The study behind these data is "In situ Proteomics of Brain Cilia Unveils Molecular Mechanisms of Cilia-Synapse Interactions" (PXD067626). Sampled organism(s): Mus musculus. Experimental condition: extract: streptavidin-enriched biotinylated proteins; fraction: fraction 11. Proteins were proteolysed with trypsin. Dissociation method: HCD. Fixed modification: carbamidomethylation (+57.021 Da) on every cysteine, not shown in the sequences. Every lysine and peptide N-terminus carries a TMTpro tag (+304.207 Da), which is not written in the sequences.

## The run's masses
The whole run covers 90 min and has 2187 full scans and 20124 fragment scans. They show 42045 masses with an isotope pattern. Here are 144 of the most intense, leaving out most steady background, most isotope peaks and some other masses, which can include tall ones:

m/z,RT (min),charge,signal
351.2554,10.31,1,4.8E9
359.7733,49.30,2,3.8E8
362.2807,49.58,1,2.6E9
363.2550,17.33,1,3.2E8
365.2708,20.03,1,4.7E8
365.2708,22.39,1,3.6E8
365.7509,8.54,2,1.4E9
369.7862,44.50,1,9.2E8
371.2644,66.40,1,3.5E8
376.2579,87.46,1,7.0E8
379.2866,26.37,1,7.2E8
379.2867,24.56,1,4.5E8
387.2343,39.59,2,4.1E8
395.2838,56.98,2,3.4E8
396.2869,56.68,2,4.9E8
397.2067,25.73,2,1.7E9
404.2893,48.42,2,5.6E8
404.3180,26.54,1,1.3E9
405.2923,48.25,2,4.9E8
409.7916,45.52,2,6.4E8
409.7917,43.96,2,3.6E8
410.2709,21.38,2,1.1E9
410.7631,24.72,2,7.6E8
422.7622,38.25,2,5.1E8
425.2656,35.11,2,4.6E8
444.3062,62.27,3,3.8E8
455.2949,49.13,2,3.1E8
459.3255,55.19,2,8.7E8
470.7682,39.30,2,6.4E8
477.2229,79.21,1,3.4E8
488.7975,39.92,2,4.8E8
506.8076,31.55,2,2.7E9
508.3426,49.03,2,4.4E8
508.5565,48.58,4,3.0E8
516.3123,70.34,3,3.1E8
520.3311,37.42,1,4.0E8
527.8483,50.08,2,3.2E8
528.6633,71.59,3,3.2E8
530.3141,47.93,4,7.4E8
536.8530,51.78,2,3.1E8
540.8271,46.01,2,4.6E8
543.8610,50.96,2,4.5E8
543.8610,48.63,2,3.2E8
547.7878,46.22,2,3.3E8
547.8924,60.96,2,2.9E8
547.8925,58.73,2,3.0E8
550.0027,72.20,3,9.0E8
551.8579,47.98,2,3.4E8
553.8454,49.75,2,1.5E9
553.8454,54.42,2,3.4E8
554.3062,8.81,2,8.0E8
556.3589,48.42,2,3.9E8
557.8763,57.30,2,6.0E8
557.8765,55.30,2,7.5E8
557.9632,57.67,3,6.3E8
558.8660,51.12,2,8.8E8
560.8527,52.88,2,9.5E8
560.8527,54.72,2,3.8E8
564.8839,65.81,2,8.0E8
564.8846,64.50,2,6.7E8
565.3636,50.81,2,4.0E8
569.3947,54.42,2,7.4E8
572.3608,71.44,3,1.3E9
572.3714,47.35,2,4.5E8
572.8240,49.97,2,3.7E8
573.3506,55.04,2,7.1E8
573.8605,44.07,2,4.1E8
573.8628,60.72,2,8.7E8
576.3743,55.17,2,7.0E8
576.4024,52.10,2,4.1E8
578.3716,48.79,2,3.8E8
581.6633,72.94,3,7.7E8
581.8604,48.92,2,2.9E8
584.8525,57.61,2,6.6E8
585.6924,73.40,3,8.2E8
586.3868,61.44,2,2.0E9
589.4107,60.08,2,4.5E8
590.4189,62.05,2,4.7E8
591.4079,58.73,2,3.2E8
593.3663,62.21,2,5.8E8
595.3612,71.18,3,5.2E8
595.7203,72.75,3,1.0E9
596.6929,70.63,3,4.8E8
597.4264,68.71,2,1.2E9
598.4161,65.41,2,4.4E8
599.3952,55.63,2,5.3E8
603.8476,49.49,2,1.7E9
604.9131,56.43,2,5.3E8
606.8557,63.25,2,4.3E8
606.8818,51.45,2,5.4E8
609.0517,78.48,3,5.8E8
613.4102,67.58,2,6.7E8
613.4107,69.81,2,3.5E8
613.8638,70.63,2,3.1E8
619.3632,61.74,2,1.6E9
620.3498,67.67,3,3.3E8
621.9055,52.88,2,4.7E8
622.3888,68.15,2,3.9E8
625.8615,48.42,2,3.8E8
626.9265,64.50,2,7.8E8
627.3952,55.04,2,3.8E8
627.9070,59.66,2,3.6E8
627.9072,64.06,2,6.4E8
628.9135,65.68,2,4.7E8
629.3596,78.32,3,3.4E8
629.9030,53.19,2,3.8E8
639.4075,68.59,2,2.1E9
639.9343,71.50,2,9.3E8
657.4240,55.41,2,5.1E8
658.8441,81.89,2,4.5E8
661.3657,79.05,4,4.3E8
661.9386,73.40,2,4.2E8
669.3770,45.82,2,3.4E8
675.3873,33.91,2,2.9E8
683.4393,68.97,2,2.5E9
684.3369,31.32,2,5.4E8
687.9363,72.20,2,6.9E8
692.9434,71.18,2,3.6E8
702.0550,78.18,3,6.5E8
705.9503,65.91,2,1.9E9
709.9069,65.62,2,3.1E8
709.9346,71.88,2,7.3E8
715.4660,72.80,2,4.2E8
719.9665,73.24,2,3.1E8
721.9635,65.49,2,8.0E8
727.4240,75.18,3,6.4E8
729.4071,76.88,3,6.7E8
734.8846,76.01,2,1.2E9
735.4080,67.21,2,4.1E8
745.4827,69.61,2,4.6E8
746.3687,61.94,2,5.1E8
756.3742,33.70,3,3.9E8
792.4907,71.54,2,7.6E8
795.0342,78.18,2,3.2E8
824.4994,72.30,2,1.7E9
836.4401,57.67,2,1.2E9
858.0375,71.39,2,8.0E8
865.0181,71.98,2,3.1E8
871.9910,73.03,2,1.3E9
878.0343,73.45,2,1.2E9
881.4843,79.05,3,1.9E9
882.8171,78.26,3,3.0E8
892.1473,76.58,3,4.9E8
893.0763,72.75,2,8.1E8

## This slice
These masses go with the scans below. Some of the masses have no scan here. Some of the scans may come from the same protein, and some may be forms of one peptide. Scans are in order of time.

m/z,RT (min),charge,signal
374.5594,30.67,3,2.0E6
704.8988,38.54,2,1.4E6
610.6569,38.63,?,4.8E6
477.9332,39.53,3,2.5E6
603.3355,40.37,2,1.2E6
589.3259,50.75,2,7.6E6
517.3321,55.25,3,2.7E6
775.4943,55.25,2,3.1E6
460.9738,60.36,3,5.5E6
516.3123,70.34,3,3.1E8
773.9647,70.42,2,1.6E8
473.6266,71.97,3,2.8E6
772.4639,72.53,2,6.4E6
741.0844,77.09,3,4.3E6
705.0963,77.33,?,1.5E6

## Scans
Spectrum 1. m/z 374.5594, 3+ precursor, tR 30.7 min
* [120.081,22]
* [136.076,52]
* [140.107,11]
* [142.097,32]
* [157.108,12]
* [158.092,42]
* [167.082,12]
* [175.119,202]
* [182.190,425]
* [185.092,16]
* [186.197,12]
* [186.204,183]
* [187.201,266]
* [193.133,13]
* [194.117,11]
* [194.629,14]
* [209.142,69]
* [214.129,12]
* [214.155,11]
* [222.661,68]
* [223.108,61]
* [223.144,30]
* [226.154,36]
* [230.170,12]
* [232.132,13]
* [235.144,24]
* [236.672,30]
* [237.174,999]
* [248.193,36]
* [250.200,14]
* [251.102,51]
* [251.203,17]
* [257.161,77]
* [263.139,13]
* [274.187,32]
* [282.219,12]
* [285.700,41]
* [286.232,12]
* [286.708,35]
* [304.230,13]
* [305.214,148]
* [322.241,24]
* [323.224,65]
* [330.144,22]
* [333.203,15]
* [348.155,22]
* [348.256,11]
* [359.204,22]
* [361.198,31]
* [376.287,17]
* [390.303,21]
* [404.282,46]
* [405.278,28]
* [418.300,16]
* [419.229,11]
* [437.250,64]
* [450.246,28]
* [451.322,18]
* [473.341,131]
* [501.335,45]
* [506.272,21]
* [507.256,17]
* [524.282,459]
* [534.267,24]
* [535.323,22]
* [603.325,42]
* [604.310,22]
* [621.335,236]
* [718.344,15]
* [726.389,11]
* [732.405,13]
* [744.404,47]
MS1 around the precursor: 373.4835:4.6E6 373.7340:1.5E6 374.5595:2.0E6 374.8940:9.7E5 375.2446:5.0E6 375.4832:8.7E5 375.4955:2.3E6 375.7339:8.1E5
Candidate: VPPSYVR - 70%; else VPSPYVR - 5%; else something else - 25%
The order of two neighbouring residues is in doubt.
Identified fragments under the best match: 136.076 imm(Y); 157.108 y1-H2O; 158.092 y1-NH3; 175.119 y1; 257.161 y2-NH3; 274.187 y2; 305.214 cleaved tag; 330.144 internal-PSY-H2O; 348.155 internal-PSY; 376.287 a1; 404.282 b1; 437.250 y3; 473.341 a2; 501.335 b2; 506.272 y4-H2O; 507.256 y4-NH3; 524.282 y4; 603.325 y5-H2O; 604.310 y5-NH3; 621.335 y5

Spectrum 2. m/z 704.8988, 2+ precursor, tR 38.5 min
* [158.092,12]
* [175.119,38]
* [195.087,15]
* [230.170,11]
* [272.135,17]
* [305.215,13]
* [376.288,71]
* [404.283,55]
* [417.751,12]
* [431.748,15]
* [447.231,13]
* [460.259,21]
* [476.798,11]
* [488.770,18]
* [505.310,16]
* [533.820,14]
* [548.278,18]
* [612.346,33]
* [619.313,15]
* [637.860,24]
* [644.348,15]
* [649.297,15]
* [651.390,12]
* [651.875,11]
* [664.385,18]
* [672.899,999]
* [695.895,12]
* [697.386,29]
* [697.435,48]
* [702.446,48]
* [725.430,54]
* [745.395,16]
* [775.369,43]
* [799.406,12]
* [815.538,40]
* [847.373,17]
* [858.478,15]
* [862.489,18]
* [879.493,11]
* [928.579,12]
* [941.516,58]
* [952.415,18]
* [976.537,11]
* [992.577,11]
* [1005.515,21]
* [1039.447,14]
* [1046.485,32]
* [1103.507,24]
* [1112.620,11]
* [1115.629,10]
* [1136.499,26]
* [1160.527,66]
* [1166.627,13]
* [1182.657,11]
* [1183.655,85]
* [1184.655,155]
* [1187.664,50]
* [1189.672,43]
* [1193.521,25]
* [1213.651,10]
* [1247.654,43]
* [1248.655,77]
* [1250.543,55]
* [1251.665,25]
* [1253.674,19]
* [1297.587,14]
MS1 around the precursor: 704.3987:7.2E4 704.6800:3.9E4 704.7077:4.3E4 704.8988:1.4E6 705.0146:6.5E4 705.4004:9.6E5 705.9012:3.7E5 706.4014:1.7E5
Candidate: VM(ox)LTNIQNR - 90%
From: Tetratricopeptide repeat protein 7B (Ttc7b, E9Q6P5)
Identified fragments: 158.092 y1-NH3; 175.119 y1; 272.135 y2-NH3; 305.215 cleaved tag; 376.288 a1; 404.283 b1; 644.348 y5; 672.899 prec-CH4SO 2+; 695.895 prec-H2O 2+; 745.395 y6; 858.478 y7; 879.493 b5; 928.579 b6-CH4SO; 941.516 y8-CH4SO; 992.577 b6; 1005.515 y8

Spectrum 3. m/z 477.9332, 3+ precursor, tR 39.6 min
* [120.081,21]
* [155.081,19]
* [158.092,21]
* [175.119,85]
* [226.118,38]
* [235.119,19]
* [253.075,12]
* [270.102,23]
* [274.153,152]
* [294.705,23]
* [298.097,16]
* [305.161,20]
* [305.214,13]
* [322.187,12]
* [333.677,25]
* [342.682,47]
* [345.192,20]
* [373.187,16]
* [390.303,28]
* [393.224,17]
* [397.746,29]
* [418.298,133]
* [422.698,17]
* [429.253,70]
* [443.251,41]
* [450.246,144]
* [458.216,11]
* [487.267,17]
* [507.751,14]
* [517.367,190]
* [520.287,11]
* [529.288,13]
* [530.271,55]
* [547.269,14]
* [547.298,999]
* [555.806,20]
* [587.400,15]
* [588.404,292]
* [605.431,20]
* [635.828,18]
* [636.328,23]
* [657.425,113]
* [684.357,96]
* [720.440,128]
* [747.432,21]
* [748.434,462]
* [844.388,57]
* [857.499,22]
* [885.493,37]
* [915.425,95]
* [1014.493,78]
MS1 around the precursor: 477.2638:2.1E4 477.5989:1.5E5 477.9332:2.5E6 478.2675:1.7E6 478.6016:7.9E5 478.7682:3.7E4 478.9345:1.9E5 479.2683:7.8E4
Candidate: LVACHPGAFR - 99%
From: RasGAP-activating-like protein 1 (Rasal1, Q9Z268)
Identified fragments: 120.081 imm(F); 155.081 internal-PG; 158.092 y1-NH3; 175.119 y1; 226.118 internal-PGA; 235.119 internal-HP; 270.102 internal-CH-CO; 274.153 y5 2+; 298.097 internal-CH; 305.161 y2-NH3; 305.214 cleaved tag; 322.187 y2; 342.682 y6 2+; 373.187 internal-PGAF; 390.303 a1; 393.224 y3; 418.298 b1; 422.698 y7 2+; 443.251 b5 2+; 450.246 y4; 458.216 y8 2+; 507.751 y9 2+; 517.367 b2; 520.287 b7 2+; 530.271 y5-NH3; 547.298 y5; 555.806 b8 2+; 588.404 b3; 684.357 y6; 720.440 a4; 748.434 b4; 844.388 y7; 857.499 a5; 885.493 b5; 915.425 y8; 1014.493 y9

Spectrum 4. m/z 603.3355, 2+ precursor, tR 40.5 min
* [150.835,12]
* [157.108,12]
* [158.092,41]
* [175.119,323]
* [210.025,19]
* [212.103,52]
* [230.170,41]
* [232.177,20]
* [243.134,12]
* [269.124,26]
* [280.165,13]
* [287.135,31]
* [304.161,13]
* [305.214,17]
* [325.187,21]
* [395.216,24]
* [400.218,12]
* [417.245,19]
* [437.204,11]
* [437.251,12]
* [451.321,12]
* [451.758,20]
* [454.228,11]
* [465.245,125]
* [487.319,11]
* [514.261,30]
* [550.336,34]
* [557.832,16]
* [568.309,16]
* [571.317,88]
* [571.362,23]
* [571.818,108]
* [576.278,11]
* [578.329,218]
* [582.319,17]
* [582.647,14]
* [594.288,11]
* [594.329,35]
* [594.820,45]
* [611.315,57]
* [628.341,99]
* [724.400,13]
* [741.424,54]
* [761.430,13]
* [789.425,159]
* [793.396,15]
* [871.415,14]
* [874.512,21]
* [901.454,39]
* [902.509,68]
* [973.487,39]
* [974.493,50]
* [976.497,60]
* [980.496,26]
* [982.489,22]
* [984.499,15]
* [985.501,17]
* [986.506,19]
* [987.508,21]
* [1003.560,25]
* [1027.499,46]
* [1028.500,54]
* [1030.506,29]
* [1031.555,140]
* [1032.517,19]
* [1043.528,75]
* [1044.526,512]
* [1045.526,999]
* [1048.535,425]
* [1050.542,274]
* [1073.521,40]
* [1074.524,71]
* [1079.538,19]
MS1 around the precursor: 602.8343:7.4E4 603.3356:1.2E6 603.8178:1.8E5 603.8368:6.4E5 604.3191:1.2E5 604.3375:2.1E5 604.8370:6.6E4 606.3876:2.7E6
Candidate: CLPNLER - 98%
From: NADH-cytochrome b5 reductase 3 (Cyb5r3, Q9DCN2)
Identified fragments: 157.108 y1-H2O; 158.092 y1-NH3; 175.119 y1; 287.135 y2-NH3; 304.161 y2; 305.214 cleaved tag; 325.187 internal-LPN; 400.218 y3-NH3; 417.245 y3; 437.251 a1; 454.228 internal-PNLE; 465.245 b1; 514.261 y4-NH3; 550.336 a2; 578.329 b2; 594.329 prec-H2O 2+; 594.820 prec-NH3 2+; 611.315 y5-NH3; 628.341 y5; 724.400 y6-NH3; 741.424 y6; 761.430 a4; 789.425 b4; 874.512 a5; 902.509 b5; 1003.560 a6; 1031.555 b6

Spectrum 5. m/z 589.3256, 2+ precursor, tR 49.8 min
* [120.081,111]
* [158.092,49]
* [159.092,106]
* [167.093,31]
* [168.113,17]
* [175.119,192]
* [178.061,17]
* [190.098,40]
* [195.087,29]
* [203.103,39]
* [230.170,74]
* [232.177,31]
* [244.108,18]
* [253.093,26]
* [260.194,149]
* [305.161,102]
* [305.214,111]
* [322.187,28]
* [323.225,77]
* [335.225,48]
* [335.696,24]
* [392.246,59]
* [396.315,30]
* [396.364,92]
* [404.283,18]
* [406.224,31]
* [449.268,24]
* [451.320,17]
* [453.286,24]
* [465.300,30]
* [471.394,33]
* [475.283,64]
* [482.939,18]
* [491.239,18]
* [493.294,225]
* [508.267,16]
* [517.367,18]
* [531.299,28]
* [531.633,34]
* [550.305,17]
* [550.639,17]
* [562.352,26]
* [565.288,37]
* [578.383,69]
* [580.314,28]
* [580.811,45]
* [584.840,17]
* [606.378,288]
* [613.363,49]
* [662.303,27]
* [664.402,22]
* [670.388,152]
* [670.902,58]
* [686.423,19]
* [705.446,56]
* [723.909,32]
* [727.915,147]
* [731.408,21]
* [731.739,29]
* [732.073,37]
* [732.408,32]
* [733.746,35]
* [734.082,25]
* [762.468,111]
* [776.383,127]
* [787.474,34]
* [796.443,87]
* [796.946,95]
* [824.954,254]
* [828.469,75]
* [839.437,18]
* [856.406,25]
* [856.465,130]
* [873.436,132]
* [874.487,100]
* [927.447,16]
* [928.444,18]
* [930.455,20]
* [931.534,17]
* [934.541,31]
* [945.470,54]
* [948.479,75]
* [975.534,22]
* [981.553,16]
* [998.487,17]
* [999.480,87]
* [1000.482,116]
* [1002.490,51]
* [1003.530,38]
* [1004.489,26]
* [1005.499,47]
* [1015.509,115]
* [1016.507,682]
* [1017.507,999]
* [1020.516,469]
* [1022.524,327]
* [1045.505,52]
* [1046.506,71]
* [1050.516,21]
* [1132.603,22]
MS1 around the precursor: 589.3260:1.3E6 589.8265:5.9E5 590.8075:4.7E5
Candidate: PPNGWFR - 98%
From: RasGAP-activating-like protein 1 (Rasal1, Q9Z268)
Identified fragments: 120.081 imm(F); 158.092 y1-NH3; 159.092 imm(W); 175.119 y1; 305.161 y2-NH3; 305.214 cleaved tag; 322.187 y2; 491.239 y3-NH3; 508.267 y3; 565.288 y4; 580.314 prec-H2O 2+; 580.811 prec-NH3 2+; 613.363 b3; 662.303 y5-NH3; 670.388 b4; 776.383 y6; 828.469 a5; 839.437 b5-NH3; 856.465 b5; 975.534 a6; 1003.530 b6

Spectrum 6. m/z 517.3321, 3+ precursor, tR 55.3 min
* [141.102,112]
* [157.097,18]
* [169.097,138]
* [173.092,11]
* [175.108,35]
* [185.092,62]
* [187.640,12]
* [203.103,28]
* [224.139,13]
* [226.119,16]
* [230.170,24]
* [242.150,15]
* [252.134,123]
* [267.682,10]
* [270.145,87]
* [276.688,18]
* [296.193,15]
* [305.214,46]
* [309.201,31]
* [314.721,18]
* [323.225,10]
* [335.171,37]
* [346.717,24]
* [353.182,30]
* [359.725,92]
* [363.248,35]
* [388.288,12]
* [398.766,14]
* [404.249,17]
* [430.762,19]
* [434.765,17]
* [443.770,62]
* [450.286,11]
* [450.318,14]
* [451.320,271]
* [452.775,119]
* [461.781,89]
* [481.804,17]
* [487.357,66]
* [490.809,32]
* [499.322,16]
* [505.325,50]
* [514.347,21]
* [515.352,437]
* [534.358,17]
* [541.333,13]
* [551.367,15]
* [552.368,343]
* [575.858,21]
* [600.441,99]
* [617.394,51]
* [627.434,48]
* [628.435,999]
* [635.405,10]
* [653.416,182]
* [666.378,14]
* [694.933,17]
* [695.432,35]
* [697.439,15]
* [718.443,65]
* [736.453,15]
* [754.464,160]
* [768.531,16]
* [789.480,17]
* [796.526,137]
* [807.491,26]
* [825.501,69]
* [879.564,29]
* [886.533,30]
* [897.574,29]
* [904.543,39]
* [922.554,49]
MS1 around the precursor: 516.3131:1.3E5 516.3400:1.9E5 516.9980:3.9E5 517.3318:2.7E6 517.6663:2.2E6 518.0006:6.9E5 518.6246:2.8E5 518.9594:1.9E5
Candidate: PLLPATTTK - 99%
From: PH and SEC7 domain-containing protein 3 (Psd3, Q2PFD7)
Identified fragments: 141.102 internal-PA-CO; 169.097 internal-PA; 173.092 internal-AT; 175.108 internal-TT-CO; 185.092 internal-TT-H2O; 203.103 internal-TT; 252.134 internal-PAT-H2O; 267.682 y2-H2O 2+; 270.145 internal-PAT; 276.688 y2 2+; 305.214 cleaved tag; 404.249 y5-H2O 2+; 451.320 y1; 452.775 y6-H2O 2+; 461.781 y6 2+; 487.357 a2; 515.352 b2; 534.358 y2-H2O; 552.368 y2; 600.441 a3; 628.435 b3; 635.405 y3-H2O; 653.416 y3; 736.453 y4-H2O; 754.464 y4; 768.531 a5; 796.526 b5; 807.491 y5-H2O; 825.501 y5; 879.564 b6-H2O; 897.574 b6; 904.543 y6-H2O; 922.554 y6

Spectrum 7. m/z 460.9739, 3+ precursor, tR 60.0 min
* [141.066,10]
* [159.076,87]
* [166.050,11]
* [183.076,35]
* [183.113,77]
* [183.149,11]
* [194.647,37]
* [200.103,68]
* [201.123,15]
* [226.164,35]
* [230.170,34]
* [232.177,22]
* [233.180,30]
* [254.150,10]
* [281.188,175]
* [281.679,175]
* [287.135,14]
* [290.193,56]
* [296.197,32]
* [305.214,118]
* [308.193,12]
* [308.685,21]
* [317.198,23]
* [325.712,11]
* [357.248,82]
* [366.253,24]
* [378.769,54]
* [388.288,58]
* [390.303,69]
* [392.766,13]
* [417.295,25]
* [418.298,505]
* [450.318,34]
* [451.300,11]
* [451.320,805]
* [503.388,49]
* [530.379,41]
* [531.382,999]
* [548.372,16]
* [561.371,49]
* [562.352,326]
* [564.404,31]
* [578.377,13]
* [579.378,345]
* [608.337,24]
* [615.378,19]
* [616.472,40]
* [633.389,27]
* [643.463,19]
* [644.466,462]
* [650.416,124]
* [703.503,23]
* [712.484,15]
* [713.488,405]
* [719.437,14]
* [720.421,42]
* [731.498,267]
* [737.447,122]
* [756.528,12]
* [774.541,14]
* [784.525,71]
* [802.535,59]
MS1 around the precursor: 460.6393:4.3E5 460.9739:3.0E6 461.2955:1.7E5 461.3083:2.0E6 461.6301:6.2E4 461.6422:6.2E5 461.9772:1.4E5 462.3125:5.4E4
Candidate: LLLSAQK - 99%
From: Tetratricopeptide repeat protein 7B (Ttc7b, E9Q6P5)
Identified fragments: 141.066 internal-SA-H2O; 159.076 internal-SA; 183.113 internal-LS-H2O; 200.103 internal-AQ; 201.123 internal-LS; 226.164 y1 2+; 281.679 y2-NH3 2+; 287.135 internal-SAQ; 290.193 y2 2+; 305.214 cleaved tag; 317.198 y3-NH3 2+; 325.712 y3 2+; 390.303 a1; 418.298 b1; 451.320 y1; 503.388 a2; 531.382 b2; 561.371 y2-H2O; 562.352 y2-NH3; 579.378 y2; 616.472 a3; 633.389 y3-NH3; 644.466 b3; 650.416 y3; 703.503 a4; 713.488 b4-H2O; 719.437 y4-H2O; 720.421 y4-NH3; 731.498 b4; 737.447 y4; 774.541 a5; 784.525 b5-H2O; 802.535 b5

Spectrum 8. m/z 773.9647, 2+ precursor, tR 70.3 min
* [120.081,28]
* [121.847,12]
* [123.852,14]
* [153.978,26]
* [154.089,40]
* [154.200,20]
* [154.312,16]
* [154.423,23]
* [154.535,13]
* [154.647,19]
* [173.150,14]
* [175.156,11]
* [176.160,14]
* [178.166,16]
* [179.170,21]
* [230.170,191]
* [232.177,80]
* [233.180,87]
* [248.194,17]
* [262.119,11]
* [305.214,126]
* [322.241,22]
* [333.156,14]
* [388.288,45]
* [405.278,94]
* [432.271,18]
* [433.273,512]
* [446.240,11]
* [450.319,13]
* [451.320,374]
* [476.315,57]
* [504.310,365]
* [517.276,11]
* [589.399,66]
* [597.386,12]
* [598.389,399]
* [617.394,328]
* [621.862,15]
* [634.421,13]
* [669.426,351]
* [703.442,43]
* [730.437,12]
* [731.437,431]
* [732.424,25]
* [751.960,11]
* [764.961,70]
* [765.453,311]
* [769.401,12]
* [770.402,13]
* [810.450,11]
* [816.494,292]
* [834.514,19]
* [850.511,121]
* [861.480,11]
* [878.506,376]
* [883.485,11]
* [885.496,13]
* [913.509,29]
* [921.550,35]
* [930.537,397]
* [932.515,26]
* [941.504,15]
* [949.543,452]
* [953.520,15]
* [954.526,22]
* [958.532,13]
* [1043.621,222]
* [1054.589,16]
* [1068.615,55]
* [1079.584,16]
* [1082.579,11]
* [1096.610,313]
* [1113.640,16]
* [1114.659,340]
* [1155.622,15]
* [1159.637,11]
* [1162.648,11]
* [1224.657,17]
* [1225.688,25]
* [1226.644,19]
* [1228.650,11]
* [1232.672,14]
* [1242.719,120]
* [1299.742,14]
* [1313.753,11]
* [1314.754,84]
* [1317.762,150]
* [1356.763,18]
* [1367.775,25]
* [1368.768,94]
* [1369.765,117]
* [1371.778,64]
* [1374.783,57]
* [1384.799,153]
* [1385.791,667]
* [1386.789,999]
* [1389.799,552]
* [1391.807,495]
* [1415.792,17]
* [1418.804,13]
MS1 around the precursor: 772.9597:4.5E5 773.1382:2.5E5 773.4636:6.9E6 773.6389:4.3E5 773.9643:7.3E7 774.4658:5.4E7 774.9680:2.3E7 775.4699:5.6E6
Candidate: QALNFAFK - 99%
From: ADP/ATP translocase 2 (Slc25a5, P51881) (or a close relative)
Identified fragments: 120.081 imm(F); 262.119 internal-NF; 305.214 cleaved tag; 333.156 internal-NFA; 405.278 a1; 433.273 b1; 446.240 internal-ALNF; 451.320 y1; 476.315 a2; 504.310 b2; 589.399 a3; 598.389 y2; 617.394 b3; 669.426 y3; 703.442 a4; 731.437 b4; 764.961 prec-H2O 2+; 765.453 prec-NH3 2+; 816.494 y4; 850.511 a5; 861.480 b5-NH3; 878.506 b5; 913.509 y5-NH3; 921.550 a6; 930.537 y5; 932.515 b6-NH3; 949.543 b6; 1043.621 y6; 1068.615 a7; 1079.584 b7-NH3; 1096.610 b7; 1114.659 y7

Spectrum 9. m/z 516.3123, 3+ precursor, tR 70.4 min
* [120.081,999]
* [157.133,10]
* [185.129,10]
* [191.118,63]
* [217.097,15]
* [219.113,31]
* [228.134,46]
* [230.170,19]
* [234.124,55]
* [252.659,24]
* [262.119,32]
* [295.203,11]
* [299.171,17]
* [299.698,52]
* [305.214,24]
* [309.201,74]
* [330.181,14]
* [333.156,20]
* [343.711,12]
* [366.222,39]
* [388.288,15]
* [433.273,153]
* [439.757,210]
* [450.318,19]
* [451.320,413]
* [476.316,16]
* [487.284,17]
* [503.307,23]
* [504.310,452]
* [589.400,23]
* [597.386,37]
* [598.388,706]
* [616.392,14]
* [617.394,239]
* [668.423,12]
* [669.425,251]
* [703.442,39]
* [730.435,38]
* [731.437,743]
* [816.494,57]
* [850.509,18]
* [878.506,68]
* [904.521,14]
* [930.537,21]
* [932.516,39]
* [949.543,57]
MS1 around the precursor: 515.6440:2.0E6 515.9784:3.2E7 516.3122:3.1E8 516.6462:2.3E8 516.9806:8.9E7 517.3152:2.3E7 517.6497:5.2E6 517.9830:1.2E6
Same neutral mass as scan 8, at another charge and at about the same time. Recurring here: that scan's b4, b5, b6, y1, y2, y3, y4 and y5.
Candidate: QALNFAFK - 99%
From: ADP/ATP translocase 2 (Slc25a5, P51881) (or a close relative)
Identified fragments: 120.081 imm(F); 157.133 internal-AL-CO; 185.129 internal-AL; 191.118 internal-FA-CO; 219.113 internal-FA; 228.134 internal-LN; 234.124 internal-NF-CO; 262.119 internal-NF; 299.171 internal-ALN; 299.698 y2 2+; 305.214 cleaved tag; 333.156 internal-NFA; 433.273 b1; 451.320 y1; 476.316 a2; 487.284 b2-NH3; 504.310 b2; 589.400 a3; 598.388 y2; 617.394 b3; 669.425 y3; 703.442 a4; 731.437 b4; 816.494 y4; 850.509 a5; 878.506 b5; 930.537 y5; 932.516 b6-NH3; 949.543 b6

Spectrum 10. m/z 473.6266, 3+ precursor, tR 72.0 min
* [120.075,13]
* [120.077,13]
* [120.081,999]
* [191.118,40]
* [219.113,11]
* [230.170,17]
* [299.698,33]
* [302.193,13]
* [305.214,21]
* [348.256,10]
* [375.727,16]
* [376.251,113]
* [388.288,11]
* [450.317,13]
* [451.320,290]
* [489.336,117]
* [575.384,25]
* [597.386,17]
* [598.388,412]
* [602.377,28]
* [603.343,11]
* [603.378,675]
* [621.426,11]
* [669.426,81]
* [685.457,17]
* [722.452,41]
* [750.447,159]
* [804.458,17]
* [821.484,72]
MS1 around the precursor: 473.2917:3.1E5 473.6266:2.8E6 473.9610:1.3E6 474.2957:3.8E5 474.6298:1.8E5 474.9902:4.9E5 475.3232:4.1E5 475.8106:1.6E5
Compared with scan 8, this peptide measures about 128.06 Da lighter. The peaks in common include scan 8's y1, y2 and y3. Moved by the same mass: scan 8's b2 to 376.251 (b1 here), b3 to 489.336 (b2 here), b4 to 603.378 (b3 here), b5 to 750.447 (b4 here), b6 to 821.484 (b5 here).
Candidate: ALNFAFK - 99%
From: ADP/ATP translocase 2 (Slc25a5, P51881) (or a close relative)
Identified fragments: 120.081 imm(F); 191.118 internal-FA-CO; 219.113 internal-FA; 299.698 y2 2+; 305.214 cleaved tag; 348.256 a1; 376.251 b1; 451.320 y1; 489.336 b2; 575.384 a3; 598.388 y2; 603.378 b3; 669.426 y3; 722.452 a4; 750.447 b4; 804.458 b5-NH3; 821.484 b5

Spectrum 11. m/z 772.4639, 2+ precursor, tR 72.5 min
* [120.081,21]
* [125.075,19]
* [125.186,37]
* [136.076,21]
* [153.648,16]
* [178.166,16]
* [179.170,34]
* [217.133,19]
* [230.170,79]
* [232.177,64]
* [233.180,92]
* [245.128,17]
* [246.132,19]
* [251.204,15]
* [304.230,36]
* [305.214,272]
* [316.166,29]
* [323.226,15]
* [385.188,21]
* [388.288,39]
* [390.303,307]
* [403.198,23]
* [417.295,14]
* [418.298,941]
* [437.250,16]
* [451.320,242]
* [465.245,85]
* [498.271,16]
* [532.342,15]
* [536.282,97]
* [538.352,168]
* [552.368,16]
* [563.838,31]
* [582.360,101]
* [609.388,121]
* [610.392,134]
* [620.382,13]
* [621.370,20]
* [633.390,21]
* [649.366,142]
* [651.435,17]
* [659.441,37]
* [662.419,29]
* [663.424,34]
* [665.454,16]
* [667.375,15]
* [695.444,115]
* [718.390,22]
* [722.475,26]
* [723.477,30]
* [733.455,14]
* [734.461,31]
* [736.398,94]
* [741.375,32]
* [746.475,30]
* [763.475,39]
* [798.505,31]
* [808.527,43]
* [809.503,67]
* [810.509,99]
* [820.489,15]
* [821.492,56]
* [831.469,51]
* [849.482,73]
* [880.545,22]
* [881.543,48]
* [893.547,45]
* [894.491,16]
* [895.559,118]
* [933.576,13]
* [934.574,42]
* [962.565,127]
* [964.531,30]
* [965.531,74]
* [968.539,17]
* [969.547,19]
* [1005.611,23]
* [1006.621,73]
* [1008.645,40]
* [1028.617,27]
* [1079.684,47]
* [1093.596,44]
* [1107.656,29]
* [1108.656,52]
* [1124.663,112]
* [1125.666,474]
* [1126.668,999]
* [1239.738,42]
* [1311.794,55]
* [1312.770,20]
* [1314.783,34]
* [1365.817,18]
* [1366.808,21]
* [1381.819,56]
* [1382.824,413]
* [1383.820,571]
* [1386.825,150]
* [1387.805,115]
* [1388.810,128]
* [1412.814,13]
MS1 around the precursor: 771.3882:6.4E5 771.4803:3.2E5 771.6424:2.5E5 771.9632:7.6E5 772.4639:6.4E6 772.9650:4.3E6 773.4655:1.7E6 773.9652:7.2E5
Candidate: CAISILMK - 99%
From: L-lactate dehydrogenase A chain (Ldha, P06151)
Identified fragments: 305.214 cleaved tag; 437.250 a1; 451.320 y1; 465.245 b1; 536.282 b2; 582.360 y2; 621.370 a3; 649.366 b3; 695.444 y3; 718.390 b4-H2O; 736.398 b4; 808.527 y4; 821.492 a5; 831.469 b5-H2O; 849.482 b5; 895.559 y5; 934.574 a6; 962.565 b6; 1008.645 y6; 1079.684 y7; 1093.596 b7

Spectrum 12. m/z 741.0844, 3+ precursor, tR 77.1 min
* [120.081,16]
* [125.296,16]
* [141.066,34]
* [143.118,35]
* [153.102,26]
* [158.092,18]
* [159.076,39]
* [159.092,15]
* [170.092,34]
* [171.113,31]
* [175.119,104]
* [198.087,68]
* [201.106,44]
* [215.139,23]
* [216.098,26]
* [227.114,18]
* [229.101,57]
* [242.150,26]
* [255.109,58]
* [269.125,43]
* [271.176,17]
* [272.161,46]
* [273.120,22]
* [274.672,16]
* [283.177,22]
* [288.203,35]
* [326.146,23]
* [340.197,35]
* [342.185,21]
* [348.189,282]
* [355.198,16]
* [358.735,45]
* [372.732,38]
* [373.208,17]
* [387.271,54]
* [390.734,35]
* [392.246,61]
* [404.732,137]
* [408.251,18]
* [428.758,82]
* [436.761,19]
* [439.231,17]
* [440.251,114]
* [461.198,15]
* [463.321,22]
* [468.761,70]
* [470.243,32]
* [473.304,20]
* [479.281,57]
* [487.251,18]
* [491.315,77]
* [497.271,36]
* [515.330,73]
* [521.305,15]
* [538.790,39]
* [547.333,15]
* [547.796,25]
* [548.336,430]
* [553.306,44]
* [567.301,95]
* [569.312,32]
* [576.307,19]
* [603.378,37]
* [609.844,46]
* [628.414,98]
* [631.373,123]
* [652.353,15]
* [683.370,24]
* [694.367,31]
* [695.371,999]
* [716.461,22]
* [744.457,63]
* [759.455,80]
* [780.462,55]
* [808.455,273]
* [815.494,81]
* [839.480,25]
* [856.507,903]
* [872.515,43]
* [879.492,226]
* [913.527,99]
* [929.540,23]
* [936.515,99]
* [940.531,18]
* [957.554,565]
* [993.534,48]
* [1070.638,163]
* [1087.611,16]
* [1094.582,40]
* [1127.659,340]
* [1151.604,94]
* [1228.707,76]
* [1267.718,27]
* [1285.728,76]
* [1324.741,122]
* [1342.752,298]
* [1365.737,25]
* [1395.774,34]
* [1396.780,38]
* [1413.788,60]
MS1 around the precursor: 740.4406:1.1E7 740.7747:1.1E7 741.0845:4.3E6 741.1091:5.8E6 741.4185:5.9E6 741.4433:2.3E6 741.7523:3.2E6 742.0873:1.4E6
Candidate: SVGM(ox)IAGGTGITPMLQVIR - 99%
From: NADH-cytochrome b5 reductase 3 (Cyb5r3, Q9DCN2)
Identified fragments: 141.066 internal-GT-H2O; 143.118 internal-GI-CO; 158.092 y1-NH3; 159.076 internal-GT; 171.113 internal-GI; 175.119 y1; 198.087 internal-GGT-H2O; 201.106 internal-PM-CO; 215.139 internal-IT; 216.098 internal-GGT; 229.101 internal-PM; 242.150 internal-LQ; 271.176 y2-NH3; 272.161 internal-TGI; 273.120 internal-GGTG; 288.203 y2; 342.185 internal-PML; 373.208 internal-TGIT; 387.271 y3; 392.246 b1; 428.758 y7 2+; 463.321 a2; 470.243 internal-PMLQ; 473.304 b2-H2O; 479.281 y8 2+; 491.315 b2; 515.330 y4; 548.336 b3; 569.312 internal-PMLQV; 628.414 y5; 631.373 b4-CH4SO; 695.371 b4; 744.457 b5-CH4SO; 759.455 y6; 780.462 a5; 808.455 b5; 815.494 b6-CH4SO; 839.480 y7-NH3; 856.507 y7; 872.515 b7-CH4SO; 879.492 b6; 929.540 b8-CH4SO; 936.515 b7; 940.531 y8-NH3; 957.554 y8; 993.534 b8; 1070.638 y9; 1087.611 b10-CH4SO; 1094.582 b9; 1127.659 y10; 1151.604 b10; 1228.707 y11; 1267.718 y12-H2O; 1285.728 y12; 1324.741 y13-H2O; 1342.752 y13; 1365.737 b12; 1395.774 y14-H2O; 1396.780 y14-H2O M+1; 1413.788 y14

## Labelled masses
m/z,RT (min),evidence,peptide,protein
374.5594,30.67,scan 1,VPPSYVR (uncertain),-
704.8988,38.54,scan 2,VM(ox)LTNIQNR,Ttc7b
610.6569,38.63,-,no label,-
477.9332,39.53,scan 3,LVACHPGAFR,Rasal1
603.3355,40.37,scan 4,CLPNLER,Cyb5r3
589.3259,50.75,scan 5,PPNGWFR,Rasal1
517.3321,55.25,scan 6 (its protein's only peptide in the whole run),PLLPATTTK,Psd3 (rests on one peptide)
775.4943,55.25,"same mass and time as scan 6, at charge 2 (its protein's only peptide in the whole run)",PLLPATTTK,Psd3 (rests on one peptide)
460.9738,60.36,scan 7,LLLSAQK,Ttc7b
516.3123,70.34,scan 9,QALNFAFK,Slc25a5 (or a close relative)
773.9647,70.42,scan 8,QALNFAFK,Slc25a5 (or a close relative)
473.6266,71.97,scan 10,ALNFAFK,Slc25a5 (or a close relative)
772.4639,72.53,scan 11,CAISILMK,Ldha
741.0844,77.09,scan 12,SVGM(ox)IAGGTGITPMLQVIR,Cyb5r3
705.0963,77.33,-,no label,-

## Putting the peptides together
- Scans 2 and 7: 2 peptides of Tetratricopeptide repeat protein 7B (Ttc7b, E9Q6P5). These scans cover residues 193-201 and 557-563 of its 843 residues.
- Scans 3 and 5: 2 peptides of RasGAP-activating-like protein 1 (Rasal1, Q9Z268). These scans cover residues 226-232 and 678-687 of its 799 residues.
- Scans 4 and 12: 2 peptides of NADH-cytochrome b5 reductase 3 (Cyb5r3, Q9DCN2). These scans cover residues 174-192 and 284-290 of its 301 residues.
- Scans 8, 9 and 10: 2 peptides of ADP/ATP translocase 2 (Slc25a5, P51881). These scans cover residues 85-92 of its 298 residues. Each could also come from a close relative.